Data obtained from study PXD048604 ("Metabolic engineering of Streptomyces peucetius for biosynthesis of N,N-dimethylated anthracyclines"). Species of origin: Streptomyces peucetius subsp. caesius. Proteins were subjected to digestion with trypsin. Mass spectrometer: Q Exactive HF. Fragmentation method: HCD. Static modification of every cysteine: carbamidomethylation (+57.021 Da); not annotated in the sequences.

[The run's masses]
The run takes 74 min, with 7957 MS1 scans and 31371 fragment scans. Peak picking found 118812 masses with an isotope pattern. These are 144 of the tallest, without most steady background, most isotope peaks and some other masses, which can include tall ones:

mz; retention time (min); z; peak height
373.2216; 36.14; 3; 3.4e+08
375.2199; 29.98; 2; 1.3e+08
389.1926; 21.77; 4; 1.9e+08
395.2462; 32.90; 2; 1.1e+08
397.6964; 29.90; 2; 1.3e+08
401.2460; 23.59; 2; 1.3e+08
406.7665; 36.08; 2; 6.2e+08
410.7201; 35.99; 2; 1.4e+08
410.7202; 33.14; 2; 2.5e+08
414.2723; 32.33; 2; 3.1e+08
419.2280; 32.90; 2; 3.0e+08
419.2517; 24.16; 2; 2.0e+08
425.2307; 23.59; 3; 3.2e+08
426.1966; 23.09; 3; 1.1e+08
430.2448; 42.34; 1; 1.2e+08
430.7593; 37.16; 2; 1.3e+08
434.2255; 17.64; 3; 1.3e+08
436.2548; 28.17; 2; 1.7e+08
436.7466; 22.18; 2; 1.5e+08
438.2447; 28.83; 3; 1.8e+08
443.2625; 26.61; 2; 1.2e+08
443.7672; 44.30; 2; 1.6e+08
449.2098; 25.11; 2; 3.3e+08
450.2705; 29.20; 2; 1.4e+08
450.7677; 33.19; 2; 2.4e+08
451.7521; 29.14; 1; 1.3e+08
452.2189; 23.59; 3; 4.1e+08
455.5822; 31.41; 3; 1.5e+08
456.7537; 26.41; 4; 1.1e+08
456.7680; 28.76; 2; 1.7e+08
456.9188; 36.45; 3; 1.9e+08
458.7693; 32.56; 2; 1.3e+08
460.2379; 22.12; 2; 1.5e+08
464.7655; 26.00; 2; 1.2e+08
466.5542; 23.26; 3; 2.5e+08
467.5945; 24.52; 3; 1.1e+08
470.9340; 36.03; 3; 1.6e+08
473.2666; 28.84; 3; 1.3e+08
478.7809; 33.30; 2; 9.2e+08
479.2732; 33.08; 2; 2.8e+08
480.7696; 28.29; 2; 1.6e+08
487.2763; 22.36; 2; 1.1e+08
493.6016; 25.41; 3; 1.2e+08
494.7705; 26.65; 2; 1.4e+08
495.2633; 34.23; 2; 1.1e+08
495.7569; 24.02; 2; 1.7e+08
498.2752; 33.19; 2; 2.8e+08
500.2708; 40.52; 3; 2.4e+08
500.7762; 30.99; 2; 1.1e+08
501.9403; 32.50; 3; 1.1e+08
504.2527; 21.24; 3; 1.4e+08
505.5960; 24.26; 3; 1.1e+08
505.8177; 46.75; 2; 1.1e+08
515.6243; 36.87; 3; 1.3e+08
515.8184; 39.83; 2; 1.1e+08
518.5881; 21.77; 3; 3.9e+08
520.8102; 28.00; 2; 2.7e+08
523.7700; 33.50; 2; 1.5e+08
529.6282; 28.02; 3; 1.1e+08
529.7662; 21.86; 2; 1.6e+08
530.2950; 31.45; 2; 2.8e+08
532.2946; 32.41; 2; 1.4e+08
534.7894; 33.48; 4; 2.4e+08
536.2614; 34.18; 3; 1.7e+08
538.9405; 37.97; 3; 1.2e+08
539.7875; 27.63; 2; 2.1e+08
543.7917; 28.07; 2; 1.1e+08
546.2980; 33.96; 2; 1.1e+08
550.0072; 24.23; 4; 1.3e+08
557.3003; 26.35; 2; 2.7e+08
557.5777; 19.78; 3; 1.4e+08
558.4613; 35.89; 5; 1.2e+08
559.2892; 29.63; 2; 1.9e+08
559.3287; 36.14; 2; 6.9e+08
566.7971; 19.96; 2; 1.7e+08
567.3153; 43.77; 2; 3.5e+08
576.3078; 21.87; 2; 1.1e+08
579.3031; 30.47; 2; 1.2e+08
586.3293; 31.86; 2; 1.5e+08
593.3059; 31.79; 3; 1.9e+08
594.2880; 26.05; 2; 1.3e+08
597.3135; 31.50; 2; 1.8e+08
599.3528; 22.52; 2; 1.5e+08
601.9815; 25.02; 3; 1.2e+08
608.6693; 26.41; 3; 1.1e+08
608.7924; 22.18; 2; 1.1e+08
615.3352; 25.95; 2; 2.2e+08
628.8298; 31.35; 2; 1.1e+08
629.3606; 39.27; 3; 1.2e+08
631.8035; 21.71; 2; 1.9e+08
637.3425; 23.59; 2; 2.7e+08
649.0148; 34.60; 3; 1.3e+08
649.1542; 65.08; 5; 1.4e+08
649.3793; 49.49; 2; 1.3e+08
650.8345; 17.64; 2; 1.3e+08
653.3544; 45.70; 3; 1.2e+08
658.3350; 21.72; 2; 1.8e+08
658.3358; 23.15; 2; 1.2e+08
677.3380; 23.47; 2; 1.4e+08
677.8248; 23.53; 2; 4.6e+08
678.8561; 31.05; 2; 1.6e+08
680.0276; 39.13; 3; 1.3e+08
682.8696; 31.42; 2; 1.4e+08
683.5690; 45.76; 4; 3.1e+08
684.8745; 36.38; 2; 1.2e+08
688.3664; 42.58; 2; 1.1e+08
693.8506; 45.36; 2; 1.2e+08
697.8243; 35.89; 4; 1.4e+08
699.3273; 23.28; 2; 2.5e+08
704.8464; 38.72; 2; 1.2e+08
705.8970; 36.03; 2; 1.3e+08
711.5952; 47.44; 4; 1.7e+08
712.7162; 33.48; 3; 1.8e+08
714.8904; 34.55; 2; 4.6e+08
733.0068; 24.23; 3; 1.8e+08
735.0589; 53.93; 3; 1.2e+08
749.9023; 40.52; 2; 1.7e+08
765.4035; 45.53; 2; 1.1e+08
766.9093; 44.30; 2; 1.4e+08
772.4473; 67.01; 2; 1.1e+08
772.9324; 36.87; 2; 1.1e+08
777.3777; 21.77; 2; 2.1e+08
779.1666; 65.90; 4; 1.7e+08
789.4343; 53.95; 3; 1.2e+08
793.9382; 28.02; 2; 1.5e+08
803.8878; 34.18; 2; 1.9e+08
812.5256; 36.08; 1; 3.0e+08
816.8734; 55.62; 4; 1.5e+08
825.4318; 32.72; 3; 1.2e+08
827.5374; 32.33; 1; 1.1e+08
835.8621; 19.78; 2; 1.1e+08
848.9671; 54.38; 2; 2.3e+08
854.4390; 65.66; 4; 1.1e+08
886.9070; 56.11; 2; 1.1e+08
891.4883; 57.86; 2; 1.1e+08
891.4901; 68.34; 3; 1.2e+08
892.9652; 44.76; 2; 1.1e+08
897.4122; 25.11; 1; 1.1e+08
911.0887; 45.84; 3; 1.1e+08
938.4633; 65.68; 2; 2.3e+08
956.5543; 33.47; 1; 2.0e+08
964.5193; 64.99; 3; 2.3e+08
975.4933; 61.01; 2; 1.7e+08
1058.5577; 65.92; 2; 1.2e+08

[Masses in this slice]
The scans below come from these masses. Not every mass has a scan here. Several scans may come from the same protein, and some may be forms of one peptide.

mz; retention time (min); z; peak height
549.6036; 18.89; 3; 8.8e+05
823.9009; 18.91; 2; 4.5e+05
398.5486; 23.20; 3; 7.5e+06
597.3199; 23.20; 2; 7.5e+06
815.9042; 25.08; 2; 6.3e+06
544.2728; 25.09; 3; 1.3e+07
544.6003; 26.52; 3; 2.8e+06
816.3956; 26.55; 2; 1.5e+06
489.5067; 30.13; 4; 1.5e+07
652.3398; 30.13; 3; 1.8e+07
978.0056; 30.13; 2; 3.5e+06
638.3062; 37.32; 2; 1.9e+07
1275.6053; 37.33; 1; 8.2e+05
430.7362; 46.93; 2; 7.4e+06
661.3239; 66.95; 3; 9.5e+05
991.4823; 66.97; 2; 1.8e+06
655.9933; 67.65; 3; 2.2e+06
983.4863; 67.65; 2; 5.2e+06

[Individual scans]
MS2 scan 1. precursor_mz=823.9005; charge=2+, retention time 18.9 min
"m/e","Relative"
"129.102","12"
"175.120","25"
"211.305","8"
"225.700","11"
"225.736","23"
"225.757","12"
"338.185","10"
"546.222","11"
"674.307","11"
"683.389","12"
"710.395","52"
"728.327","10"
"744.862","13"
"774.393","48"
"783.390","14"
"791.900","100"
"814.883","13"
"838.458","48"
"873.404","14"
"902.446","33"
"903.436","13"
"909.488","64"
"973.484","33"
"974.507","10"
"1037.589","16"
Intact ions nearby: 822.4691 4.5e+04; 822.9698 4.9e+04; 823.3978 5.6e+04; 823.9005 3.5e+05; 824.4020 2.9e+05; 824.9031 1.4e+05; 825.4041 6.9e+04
Fragment annotation: 175.120 (y1 +R), 774.393 (y6), 902.446 (y8 +GA), 973.484 (y9 +A), 744.862 (y14++), 546.222 (b6), 674.307 (b7 +K), 873.404 (b10 +AGA), 710.395 (y6-CH4SO), 909.488 (y9-CH4SO), 1037.589 (y10-CH4SO), 728.327 (b8-NH3), 791.900 (parent-CH4SO++), 814.883 (parent-H2O++)
Peptide matches:
* ASGTNDKAGAPQNLM[+15.9949]R (90%)
Source protein: L-glutamate gamma-semialdehyde dehydrogenase (pruA, A0ABY6IC57)

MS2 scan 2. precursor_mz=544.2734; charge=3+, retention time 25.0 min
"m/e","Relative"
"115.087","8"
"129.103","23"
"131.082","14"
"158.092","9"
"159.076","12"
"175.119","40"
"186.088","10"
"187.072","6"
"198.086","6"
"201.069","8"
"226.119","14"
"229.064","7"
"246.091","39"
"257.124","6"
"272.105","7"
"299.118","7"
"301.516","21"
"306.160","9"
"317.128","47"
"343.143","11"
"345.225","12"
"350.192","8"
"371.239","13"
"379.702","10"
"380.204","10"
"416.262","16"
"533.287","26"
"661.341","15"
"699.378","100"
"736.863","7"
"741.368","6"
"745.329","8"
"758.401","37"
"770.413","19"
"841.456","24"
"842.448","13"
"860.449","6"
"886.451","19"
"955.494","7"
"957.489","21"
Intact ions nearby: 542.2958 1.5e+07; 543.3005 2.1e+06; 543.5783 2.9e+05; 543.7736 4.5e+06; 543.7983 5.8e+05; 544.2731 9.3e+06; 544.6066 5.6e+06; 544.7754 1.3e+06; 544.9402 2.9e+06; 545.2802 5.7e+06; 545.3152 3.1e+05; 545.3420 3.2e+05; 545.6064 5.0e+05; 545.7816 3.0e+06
Relative to scan 1, this peptide measures about 15.99 Da lighter. Shared peaks include scan 1's y1. Moved by the same mass, divided by the ion's charge: scan 1's y6 to 758.401, y8 to 886.451, y9 to 957.489, y14++ to 736.863.
Fragment annotation: 175.119 (y1 +R), 306.160 (y2 +M), 533.287 (y4 +NL), 661.341 (y5 +Q), 758.401 (y6 +P), 379.702 (y6++), 886.451 (y8 +GA), 957.489 (y9 +A), 736.863 (y14++), 159.076 (b2 +AS), 158.092 (y1-NH3), 741.368 (y6-NH3), 198.086 (b3-H2O), 131.082 (a2), 226.119 (int(GAP))
Peptide matches:
* ASGTNDKAGAPQNLMR (99%)
Source protein: L-glutamate gamma-semialdehyde dehydrogenase (pruA, A0ABY6IC57)

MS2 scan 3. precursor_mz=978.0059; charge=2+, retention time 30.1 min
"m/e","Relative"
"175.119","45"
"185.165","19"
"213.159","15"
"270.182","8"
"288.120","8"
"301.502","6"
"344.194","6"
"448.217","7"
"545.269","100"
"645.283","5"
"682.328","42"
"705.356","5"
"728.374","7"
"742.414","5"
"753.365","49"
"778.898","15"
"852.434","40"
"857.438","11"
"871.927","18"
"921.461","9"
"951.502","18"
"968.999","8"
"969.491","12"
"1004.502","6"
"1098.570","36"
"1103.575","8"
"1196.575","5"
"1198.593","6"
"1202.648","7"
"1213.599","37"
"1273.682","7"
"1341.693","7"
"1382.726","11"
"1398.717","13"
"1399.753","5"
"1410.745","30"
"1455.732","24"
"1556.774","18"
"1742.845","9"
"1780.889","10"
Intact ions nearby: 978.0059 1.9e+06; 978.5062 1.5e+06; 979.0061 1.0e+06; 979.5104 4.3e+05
Fragment annotation: 175.119 (y1 +R), 448.217 (y4 +SAD), 545.269 (y5 +P), 682.328 (y6 +H), 753.365 (y7 +A), 852.434 (y8 +V), 951.502 (y9 +V), 1098.570 (y10 +F), 1213.599 (y11 +D), 1341.693 (y12 +K), 1398.717 (y13 +G), 1455.732 (y14 +G), 728.374 (y14++), 1556.774 (y15 +T), 778.898 (y15++), 1742.845 (y17 +GE), 871.927 (y17++), 921.461 (y18++ +V), 213.159 (b2 +IV), 270.182 (b3 +G), 742.414 (b8), 857.438 (b9 +D), 1004.502 (b10 +F), 1103.575 (b11 +V), 1202.648 (b12 +V), 1273.682 (b13 +A), 1410.745 (b14 +H), 1780.889 (b18), 1196.575 (y11-NH3), 185.165 (a2), 968.999 (parent-H2O++), 969.491 (parent-NH3++), 288.120 (int(GET)), 344.194 (int(TGGK))
Peptide matches:
* IVGETGGKDFVVAHPSADR (99%)
Source protein: L-glutamate gamma-semialdehyde dehydrogenase (pruA, A0ABY6IC57)

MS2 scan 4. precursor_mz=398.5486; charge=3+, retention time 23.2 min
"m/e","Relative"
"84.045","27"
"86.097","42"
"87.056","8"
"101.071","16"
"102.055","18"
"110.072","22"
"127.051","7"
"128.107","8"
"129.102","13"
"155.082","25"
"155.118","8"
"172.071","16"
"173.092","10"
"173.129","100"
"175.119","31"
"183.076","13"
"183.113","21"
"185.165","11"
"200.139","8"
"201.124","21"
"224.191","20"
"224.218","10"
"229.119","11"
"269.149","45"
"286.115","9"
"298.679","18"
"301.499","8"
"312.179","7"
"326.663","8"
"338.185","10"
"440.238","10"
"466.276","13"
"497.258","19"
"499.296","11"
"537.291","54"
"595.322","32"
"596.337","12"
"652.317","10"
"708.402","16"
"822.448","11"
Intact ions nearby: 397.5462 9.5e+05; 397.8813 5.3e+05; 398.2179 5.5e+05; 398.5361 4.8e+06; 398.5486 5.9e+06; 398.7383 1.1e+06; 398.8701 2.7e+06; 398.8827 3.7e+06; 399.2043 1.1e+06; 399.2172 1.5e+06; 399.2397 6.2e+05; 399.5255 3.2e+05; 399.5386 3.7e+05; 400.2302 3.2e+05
Fragment annotation: 175.119 (y1 +R), 338.185 (y2 +Y), 466.276 (y3 +K), 595.322 (y4 +E), 708.402 (y5 +I), 822.448 (y6 +N), 497.258 (y8++ +GN), 201.124 (b2 +TV), 183.113 (b2-H2O), 173.129 (a2), 172.071 (int(GN)), 286.115 (int(GNN)), 84.045 (immonium E-H2O), 86.097 (immonium L/I), 87.056 (immonium N), 102.055 (immonium E)
Peptide matches:
* TVGNNIEKYR (99%)
Source protein: L-glutamate gamma-semialdehyde dehydrogenase (pruA, A0ABY6IC57)

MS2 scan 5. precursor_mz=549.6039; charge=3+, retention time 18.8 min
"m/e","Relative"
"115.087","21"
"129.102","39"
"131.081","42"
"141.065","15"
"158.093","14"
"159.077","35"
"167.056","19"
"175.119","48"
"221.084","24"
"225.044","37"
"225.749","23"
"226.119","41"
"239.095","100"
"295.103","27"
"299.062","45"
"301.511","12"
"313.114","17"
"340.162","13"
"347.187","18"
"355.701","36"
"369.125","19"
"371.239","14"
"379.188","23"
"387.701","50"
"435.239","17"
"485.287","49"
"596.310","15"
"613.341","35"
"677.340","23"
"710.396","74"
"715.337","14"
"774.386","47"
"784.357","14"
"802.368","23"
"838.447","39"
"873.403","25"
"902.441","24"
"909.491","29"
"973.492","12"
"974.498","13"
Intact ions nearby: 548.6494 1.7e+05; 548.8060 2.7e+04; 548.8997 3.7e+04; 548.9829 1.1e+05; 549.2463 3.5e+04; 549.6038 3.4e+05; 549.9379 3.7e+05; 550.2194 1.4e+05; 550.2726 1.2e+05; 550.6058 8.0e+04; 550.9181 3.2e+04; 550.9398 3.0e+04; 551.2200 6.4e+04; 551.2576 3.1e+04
The same neutral mass as scan 1, at another charge and at about the same time. The peaks in common include scan 1's b10, y1, y6, y8 and y9.
Fragment annotation: 175.119 (y1 +R), 435.239 (y3 +LM[+15.9949]), 677.340 (y5 +QN), 774.386 (y6 +P), 387.701 (y6++), 902.441 (y8 +GA), 973.492 (y9 +A), 159.077 (b2 +AS), 802.368 (b9), 873.403 (b10 +A), 158.093 (y1-NH3), 371.239 (y3-CH4SO), 485.287 (y4-CH4SO), 613.341 (y5-CH4SO), 710.396 (y6-CH4SO), 355.701 (y6-CH4SO++), 379.188 (y6-NH3++), 838.447 (y8-CH4SO), 909.491 (y9-CH4SO), 141.065 (b2-H2O), 784.357 (b9-H2O), 131.081 (a2), 226.119 (int(GAP)), 340.162 (int(PQN)), 974.498 (y9 isotope)
Peptide matches:
* ASGTNDKAGAPQNLM[+15.9949]R (99%)
Source protein: L-glutamate gamma-semialdehyde dehydrogenase (pruA, A0ABY6IC57)

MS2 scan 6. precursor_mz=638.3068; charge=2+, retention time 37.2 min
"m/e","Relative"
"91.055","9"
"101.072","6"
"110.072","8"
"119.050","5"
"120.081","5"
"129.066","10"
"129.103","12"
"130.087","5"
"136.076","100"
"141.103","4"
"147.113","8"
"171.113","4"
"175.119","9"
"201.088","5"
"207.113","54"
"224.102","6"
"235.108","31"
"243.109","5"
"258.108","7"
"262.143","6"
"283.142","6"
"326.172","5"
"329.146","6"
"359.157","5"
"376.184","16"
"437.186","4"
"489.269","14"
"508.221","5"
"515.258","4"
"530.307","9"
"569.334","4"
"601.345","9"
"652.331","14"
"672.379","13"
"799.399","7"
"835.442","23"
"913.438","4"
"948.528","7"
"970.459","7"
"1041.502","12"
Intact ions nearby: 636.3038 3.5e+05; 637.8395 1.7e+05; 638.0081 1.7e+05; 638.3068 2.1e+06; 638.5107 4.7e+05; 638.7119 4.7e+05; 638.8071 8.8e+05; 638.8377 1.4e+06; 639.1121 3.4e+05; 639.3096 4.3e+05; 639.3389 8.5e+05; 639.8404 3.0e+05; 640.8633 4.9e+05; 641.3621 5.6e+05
Fragment annotation: 147.113 (y1 +K), 262.143 (y2 +D), 376.184 (y3 +N), 489.269 (y4 +I), 652.331 (y5 +Y), 799.399 (y6 +F), 913.438 (y7 +N), 970.459 (y8 +G), 1041.502 (y9 +A), 235.108 (b2 +YA), 129.103 (y1-H2O), 130.087 (y1-NH3), 359.157 (y3-NH3), 207.113 (a2), 101.072 (int(AG-CO)), 129.066 (int(AG)), 243.109 (int(AGN)), 120.081 (immonium F), 136.076 (immonium Y)
Peptide matches:
* YAAGNFYINDK (99%)
Source protein: L-glutamate gamma-semialdehyde dehydrogenase (pruA, A0ABY6IC57)

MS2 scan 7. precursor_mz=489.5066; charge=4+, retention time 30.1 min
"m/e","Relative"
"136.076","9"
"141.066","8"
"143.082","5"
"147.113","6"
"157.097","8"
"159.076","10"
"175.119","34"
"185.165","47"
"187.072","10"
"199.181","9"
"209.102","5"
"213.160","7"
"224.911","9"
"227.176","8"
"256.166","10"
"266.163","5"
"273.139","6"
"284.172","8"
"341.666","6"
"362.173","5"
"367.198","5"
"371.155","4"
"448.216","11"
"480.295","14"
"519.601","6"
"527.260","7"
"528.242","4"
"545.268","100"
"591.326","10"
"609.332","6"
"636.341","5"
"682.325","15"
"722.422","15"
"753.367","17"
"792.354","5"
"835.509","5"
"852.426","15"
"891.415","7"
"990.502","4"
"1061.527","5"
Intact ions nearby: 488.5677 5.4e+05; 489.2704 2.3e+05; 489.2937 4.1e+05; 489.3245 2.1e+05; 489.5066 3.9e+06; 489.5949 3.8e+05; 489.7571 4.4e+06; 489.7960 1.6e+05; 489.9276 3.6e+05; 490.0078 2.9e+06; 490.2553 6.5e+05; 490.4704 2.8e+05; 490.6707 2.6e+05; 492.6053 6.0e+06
Same neutral mass as scan 3, in a different charge state and at about the same time. Recurring here: scan 3's b2, y1, y4, y5, y6, y7 and y8.
Fragment annotation: 175.119 (y1 +R), 448.216 (y4 +SAD), 545.268 (y5 +P), 273.139 (y5++), 682.325 (y6 +H), 341.666 (y6++), 753.367 (y7 +A), 852.426 (y8 +V), 519.601 (y15+++), 213.160 (b2 +IV), 527.260 (y5-H2O), 528.242 (y5-NH3), 185.165 (a2), 141.066 (int(TG-H2O)), 157.097 (int(VG)), 159.076 (int(TG)), 187.072 (int(GE)), 209.102 (int(AH)), 362.173 (int(DFV)), 371.155 (int(PSAD))
Peptide matches:
* IVGETGGKDFVVAHPSADR (90%)
Source protein: L-glutamate gamma-semialdehyde dehydrogenase (pruA, A0ABY6IC57)

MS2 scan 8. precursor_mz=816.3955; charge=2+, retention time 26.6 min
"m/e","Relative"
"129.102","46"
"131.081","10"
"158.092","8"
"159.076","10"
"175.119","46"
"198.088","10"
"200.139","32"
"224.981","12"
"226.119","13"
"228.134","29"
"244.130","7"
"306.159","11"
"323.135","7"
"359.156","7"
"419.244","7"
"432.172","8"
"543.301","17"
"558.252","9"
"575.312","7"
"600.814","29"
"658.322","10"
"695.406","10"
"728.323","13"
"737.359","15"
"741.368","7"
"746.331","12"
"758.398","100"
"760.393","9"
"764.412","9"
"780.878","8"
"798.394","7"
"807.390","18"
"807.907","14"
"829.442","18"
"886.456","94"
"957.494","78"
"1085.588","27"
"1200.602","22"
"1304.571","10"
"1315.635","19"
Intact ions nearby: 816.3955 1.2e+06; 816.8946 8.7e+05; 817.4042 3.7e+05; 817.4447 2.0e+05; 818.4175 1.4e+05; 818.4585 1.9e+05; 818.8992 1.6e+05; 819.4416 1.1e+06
Against scan 2, the neutral mass is about 0.98 Da heavier. Shared peaks include scan 2's b2, y1, y2, y6, y8 and y9. Shifted by that mass, divided by the ion's charge: that scan's y14++ to 737.359.
Fragment annotation: 175.119 (y1 +R), 306.159 (y2 +M), 419.244 (y3 +L), 758.398 (y6 +PQN), 829.442 (y7 +A), 886.456 (y8 +G), 957.494 (y9 +A), 1085.588 (y10 +K), 543.301 (y10++), 600.814 (y11++ +D), 1315.635 (y12 +N[+0.9840]), 658.322 (y12++), 737.359 (y14++ +GT), 780.878 (y15++ +S), 159.076 (b2 +AS), 432.172 (b5 +GTN[+0.9840]), 746.331 (b8 +DKA), 158.092 (y1-NH3), 741.368 (y6-NH3), 198.088 (b3-H2O), 728.323 (b8-H2O), 131.081 (a2), 807.390 (parent-H2O++), 200.139 (int(KA)), 226.119 (int(PQ)), 228.134 (int(NL)), 244.130 (int(DK)), 359.156 (int(N[+0.9840]DK))
Peptide matches:
* ASGTN[+0.9840]DKAGAPQNLMR (99%)
Source protein: L-glutamate gamma-semialdehyde dehydrogenase (pruA, A0ABY6IC57)

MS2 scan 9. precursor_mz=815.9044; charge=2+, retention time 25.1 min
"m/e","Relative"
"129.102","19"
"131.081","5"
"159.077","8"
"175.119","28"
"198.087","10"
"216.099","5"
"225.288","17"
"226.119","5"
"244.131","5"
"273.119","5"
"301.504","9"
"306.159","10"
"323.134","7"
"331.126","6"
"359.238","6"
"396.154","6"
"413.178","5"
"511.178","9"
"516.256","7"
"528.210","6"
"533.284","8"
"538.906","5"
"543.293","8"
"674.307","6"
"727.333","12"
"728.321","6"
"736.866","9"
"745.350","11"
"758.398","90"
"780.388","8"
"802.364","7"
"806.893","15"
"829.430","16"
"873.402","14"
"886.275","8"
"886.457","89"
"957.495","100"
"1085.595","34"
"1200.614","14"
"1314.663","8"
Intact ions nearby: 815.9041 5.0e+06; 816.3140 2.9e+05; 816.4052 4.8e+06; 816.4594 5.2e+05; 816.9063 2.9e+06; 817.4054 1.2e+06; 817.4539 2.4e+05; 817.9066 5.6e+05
Same neutral mass as scan 2, at another charge and at about the same time. Recurring here: that scan's b2, y1, y2, y4, y6, y8, y9 and y14++.
Fragment annotation: 175.119 (y1 +R), 306.159 (y2 +M), 533.284 (y4 +NL), 758.398 (y6 +PQ), 829.430 (y7 +A), 886.457 (y8 +G), 957.495 (y9 +A), 1085.595 (y10 +K), 543.293 (y10++), 1200.614 (y11 +D), 1314.663 (y12 +N), 736.866 (y14++ +GT), 780.388 (y15++ +S), 159.077 (b2 +AS), 216.099 (b3 +G), 674.307 (b7), 745.350 (b8 +A), 802.364 (b9 +G), 873.402 (b10 +A), 516.256 (y4-NH3), 198.087 (b3-H2O), 413.178 (b5-H2O), 528.210 (b6-H2O), 727.333 (b8-H2O), 728.321 (b8-NH3), 131.081 (a2), 806.893 (parent-H2O++), 226.119 (int(PQ)), 244.131 (int(DK)), 273.119 (int(GTN)), 331.126 (int(TND))
Peptide matches:
* ASGTNDKAGAPQNLMR (99%)
Source protein: L-glutamate gamma-semialdehyde dehydrogenase (pruA, A0ABY6IC57)

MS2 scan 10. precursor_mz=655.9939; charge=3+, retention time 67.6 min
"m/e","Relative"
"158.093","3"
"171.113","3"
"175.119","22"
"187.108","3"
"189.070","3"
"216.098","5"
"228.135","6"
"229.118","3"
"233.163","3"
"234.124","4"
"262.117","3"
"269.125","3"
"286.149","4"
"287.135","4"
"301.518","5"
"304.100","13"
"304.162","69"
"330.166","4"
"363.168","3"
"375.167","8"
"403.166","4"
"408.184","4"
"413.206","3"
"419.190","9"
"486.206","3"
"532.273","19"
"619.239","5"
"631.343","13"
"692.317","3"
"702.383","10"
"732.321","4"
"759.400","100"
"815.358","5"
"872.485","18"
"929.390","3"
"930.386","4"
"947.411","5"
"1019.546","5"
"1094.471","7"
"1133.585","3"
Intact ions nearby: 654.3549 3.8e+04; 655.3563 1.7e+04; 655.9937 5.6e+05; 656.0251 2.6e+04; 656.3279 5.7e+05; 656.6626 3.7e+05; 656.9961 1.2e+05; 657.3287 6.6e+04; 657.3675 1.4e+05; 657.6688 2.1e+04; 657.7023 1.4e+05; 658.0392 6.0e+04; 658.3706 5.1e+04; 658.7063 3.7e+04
Fragment annotation: 175.119 (y1 +R), 304.162 (y2 +E), 419.190 (y3 +D), 532.273 (y4 +I), 631.343 (y5 +V), 702.383 (y6 +A), 759.400 (y7 +G), 872.485 (y8 +I), 1019.546 (y9 +F), 1133.585 (y10 +N), 189.070 (b2 +MG), 304.100 (b3 +D), 403.166 (b4 +V), 619.239 (b6 +TD), 732.321 (b7 +L), 947.411 (b9 +TN), 1094.471 (b10 +F), 158.093 (y1-NH3), 286.149 (y2-H2O), 287.135 (y2-NH3), 486.206 (b5-H2O), 815.358 (b8-H2O), 929.390 (b9-H2O), 930.386 (b9-NH3), 171.113 (int(IG)), 216.098 (int(TN)), 228.135 (int(GAV)), 229.118 (int(DL)), 234.124 (int(NF-CO)), 262.117 (int(NF)), 330.166 (int(TDL)), 363.168 (int(TNF))
Peptide matches:
* MGDVTDLTNFIGAVIDER (99%)
Source protein: L-glutamate gamma-semialdehyde dehydrogenase (pruA, A0ABY6IC57)

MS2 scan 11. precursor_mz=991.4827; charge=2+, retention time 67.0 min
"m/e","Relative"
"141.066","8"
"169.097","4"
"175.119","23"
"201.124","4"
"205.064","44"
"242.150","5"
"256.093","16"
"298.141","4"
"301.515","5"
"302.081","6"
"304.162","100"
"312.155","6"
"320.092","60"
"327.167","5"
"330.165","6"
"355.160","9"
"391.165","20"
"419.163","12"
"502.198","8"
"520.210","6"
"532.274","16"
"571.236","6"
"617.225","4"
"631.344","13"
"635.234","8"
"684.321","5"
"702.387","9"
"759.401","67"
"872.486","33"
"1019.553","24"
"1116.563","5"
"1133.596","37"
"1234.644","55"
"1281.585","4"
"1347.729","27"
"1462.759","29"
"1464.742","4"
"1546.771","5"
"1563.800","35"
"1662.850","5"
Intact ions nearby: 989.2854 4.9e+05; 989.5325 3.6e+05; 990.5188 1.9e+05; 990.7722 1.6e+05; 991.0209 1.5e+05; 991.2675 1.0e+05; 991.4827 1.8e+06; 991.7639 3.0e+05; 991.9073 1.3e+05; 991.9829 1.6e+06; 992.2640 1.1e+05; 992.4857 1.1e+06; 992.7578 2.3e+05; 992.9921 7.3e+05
Relative to scan 10, the neutral mass is about 15.99 Da heavier. Shared peaks include that scan's y1, y2, y4, y5, y7, y8, y9 and y10. Moved by the same mass: scan 10's b2 to 205.064, b3 to 320.092, b4 to 419.163, b6 to 635.234.
Fragment annotation: 175.119 (y1 +R), 304.162 (y2 +E), 532.274 (y4 +ID), 631.344 (y5 +V), 759.401 (y7 +GA), 872.486 (y8 +I), 1019.553 (y9 +F), 1133.596 (y10 +N), 1234.644 (y11 +T), 1347.729 (y12 +L), 1462.759 (y13 +D), 205.064 (b2 +M[+15.9949]G), 320.092 (b3 +D), 419.163 (b4 +V), 520.210 (b5 +T), 635.234 (b6 +D), 1116.563 (y10-NH3), 141.066 (b2-CH4SO), 256.093 (b3-CH4SO), 302.081 (b3-H2O), 355.160 (b4-CH4SO), 502.198 (b5-H2O), 571.236 (b6-CH4SO), 617.225 (b6-H2O), 684.321 (b7-CH4SO), 391.165 (a4), 201.124 (int(VT)), 242.150 (int(IGA)), 312.155 (int(TDL-H2O)), 330.165 (int(TDL))
Peptide matches:
* M[+15.9949]GDVTDLTNFIGAVIDER (99%)
Source protein: L-glutamate gamma-semialdehyde dehydrogenase (pruA, A0ABY6IC57)

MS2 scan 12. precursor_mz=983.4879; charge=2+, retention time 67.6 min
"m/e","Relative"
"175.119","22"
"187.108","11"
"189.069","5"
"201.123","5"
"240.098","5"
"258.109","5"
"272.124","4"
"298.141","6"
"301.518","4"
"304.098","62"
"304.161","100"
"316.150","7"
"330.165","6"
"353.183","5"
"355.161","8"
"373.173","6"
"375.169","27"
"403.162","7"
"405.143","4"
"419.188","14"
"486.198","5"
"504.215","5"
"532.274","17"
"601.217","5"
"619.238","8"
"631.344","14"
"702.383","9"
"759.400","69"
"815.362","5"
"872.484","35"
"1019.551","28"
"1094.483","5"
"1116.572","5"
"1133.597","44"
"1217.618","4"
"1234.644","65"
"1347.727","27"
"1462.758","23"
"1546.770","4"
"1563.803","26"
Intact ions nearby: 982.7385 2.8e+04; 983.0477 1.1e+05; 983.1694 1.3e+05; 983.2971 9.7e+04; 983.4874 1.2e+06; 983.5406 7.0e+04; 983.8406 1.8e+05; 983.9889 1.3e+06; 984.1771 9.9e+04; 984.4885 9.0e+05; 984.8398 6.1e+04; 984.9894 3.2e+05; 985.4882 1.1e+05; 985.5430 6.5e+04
Same neutral mass as scan 10, in a different charge state and at about the same time. The peaks in common include that scan's y3, y4, y5, y6, y7, y8, y9 and y10.
Fragment annotation: 175.119 (y1 +R), 304.161 (y2 +E), 419.188 (y3 +D), 532.274 (y4 +I), 631.344 (y5 +V), 702.383 (y6 +A), 759.400 (y7 +G), 872.484 (y8 +I), 1019.551 (y9 +F), 1133.597 (y10 +N), 1234.644 (y11 +T), 1347.727 (y12 +L), 1462.758 (y13 +D), 1563.803 (y14 +T), 189.069 (b2 +MG), 304.098 (b3 +D), 403.162 (b4 +V), 504.215 (b5 +T), 619.238 (b6 +D), 1094.483 (b10), 1116.572 (y10-NH3), 1217.618 (y11-NH3), 1546.770 (y14-NH3), 486.198 (b5-H2O), 815.362 (b8-H2O), 375.169 (a4), 201.123 (int(VT)), 272.124 (int(GDV)), 298.141 (int(DVT-H2O)), 316.150 (int(DVT)), 330.165 (int(TDL)), 373.173 (int(GDVT))
Peptide matches:
* MGDVTDLTNFIGAVIDER (99%)
Source protein: L-glutamate gamma-semialdehyde dehydrogenase (pruA, A0ABY6IC57)

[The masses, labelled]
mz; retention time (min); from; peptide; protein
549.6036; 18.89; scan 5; ASGTNDKAGAPQNLM[+15.9949]R; pruA
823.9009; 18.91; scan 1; ASGTNDKAGAPQNLM[+15.9949]R; pruA
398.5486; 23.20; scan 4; TVGNNIEKYR; pruA
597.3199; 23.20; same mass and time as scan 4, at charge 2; TVGNNIEKYR; pruA
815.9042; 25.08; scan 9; ASGTNDKAGAPQNLMR; pruA
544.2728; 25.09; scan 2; ASGTNDKAGAPQNLMR; pruA
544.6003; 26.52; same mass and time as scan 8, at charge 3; ASGTN[+0.9840]DKAGAPQNLMR; pruA
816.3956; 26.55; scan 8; ASGTN[+0.9840]DKAGAPQNLMR; pruA
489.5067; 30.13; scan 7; IVGETGGKDFVVAHPSADR; pruA
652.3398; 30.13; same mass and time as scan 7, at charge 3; IVGETGGKDFVVAHPSADR; pruA
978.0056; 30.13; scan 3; IVGETGGKDFVVAHPSADR; pruA
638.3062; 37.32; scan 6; YAAGNFYINDK; pruA
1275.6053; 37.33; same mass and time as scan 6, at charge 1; YAAGNFYINDK; pruA
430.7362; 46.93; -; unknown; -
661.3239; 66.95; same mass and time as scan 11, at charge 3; M[+15.9949]GDVTDLTNFIGAVIDER; pruA
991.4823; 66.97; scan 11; M[+15.9949]GDVTDLTNFIGAVIDER; pruA
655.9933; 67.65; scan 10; MGDVTDLTNFIGAVIDER; pruA
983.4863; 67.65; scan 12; MGDVTDLTNFIGAVIDER; pruA

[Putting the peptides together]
- Scans 1, 2, 3, 4, 5, 6, 7, 8, 9, 10, 11 and 12: 5 peptides of L-glutamate gamma-semialdehyde dehydrogenase (pruA, A0ABY6IC57). These scans cover residues 277-286, 291-309, 358-375, 479-489 and 505-520 of its 543 residues.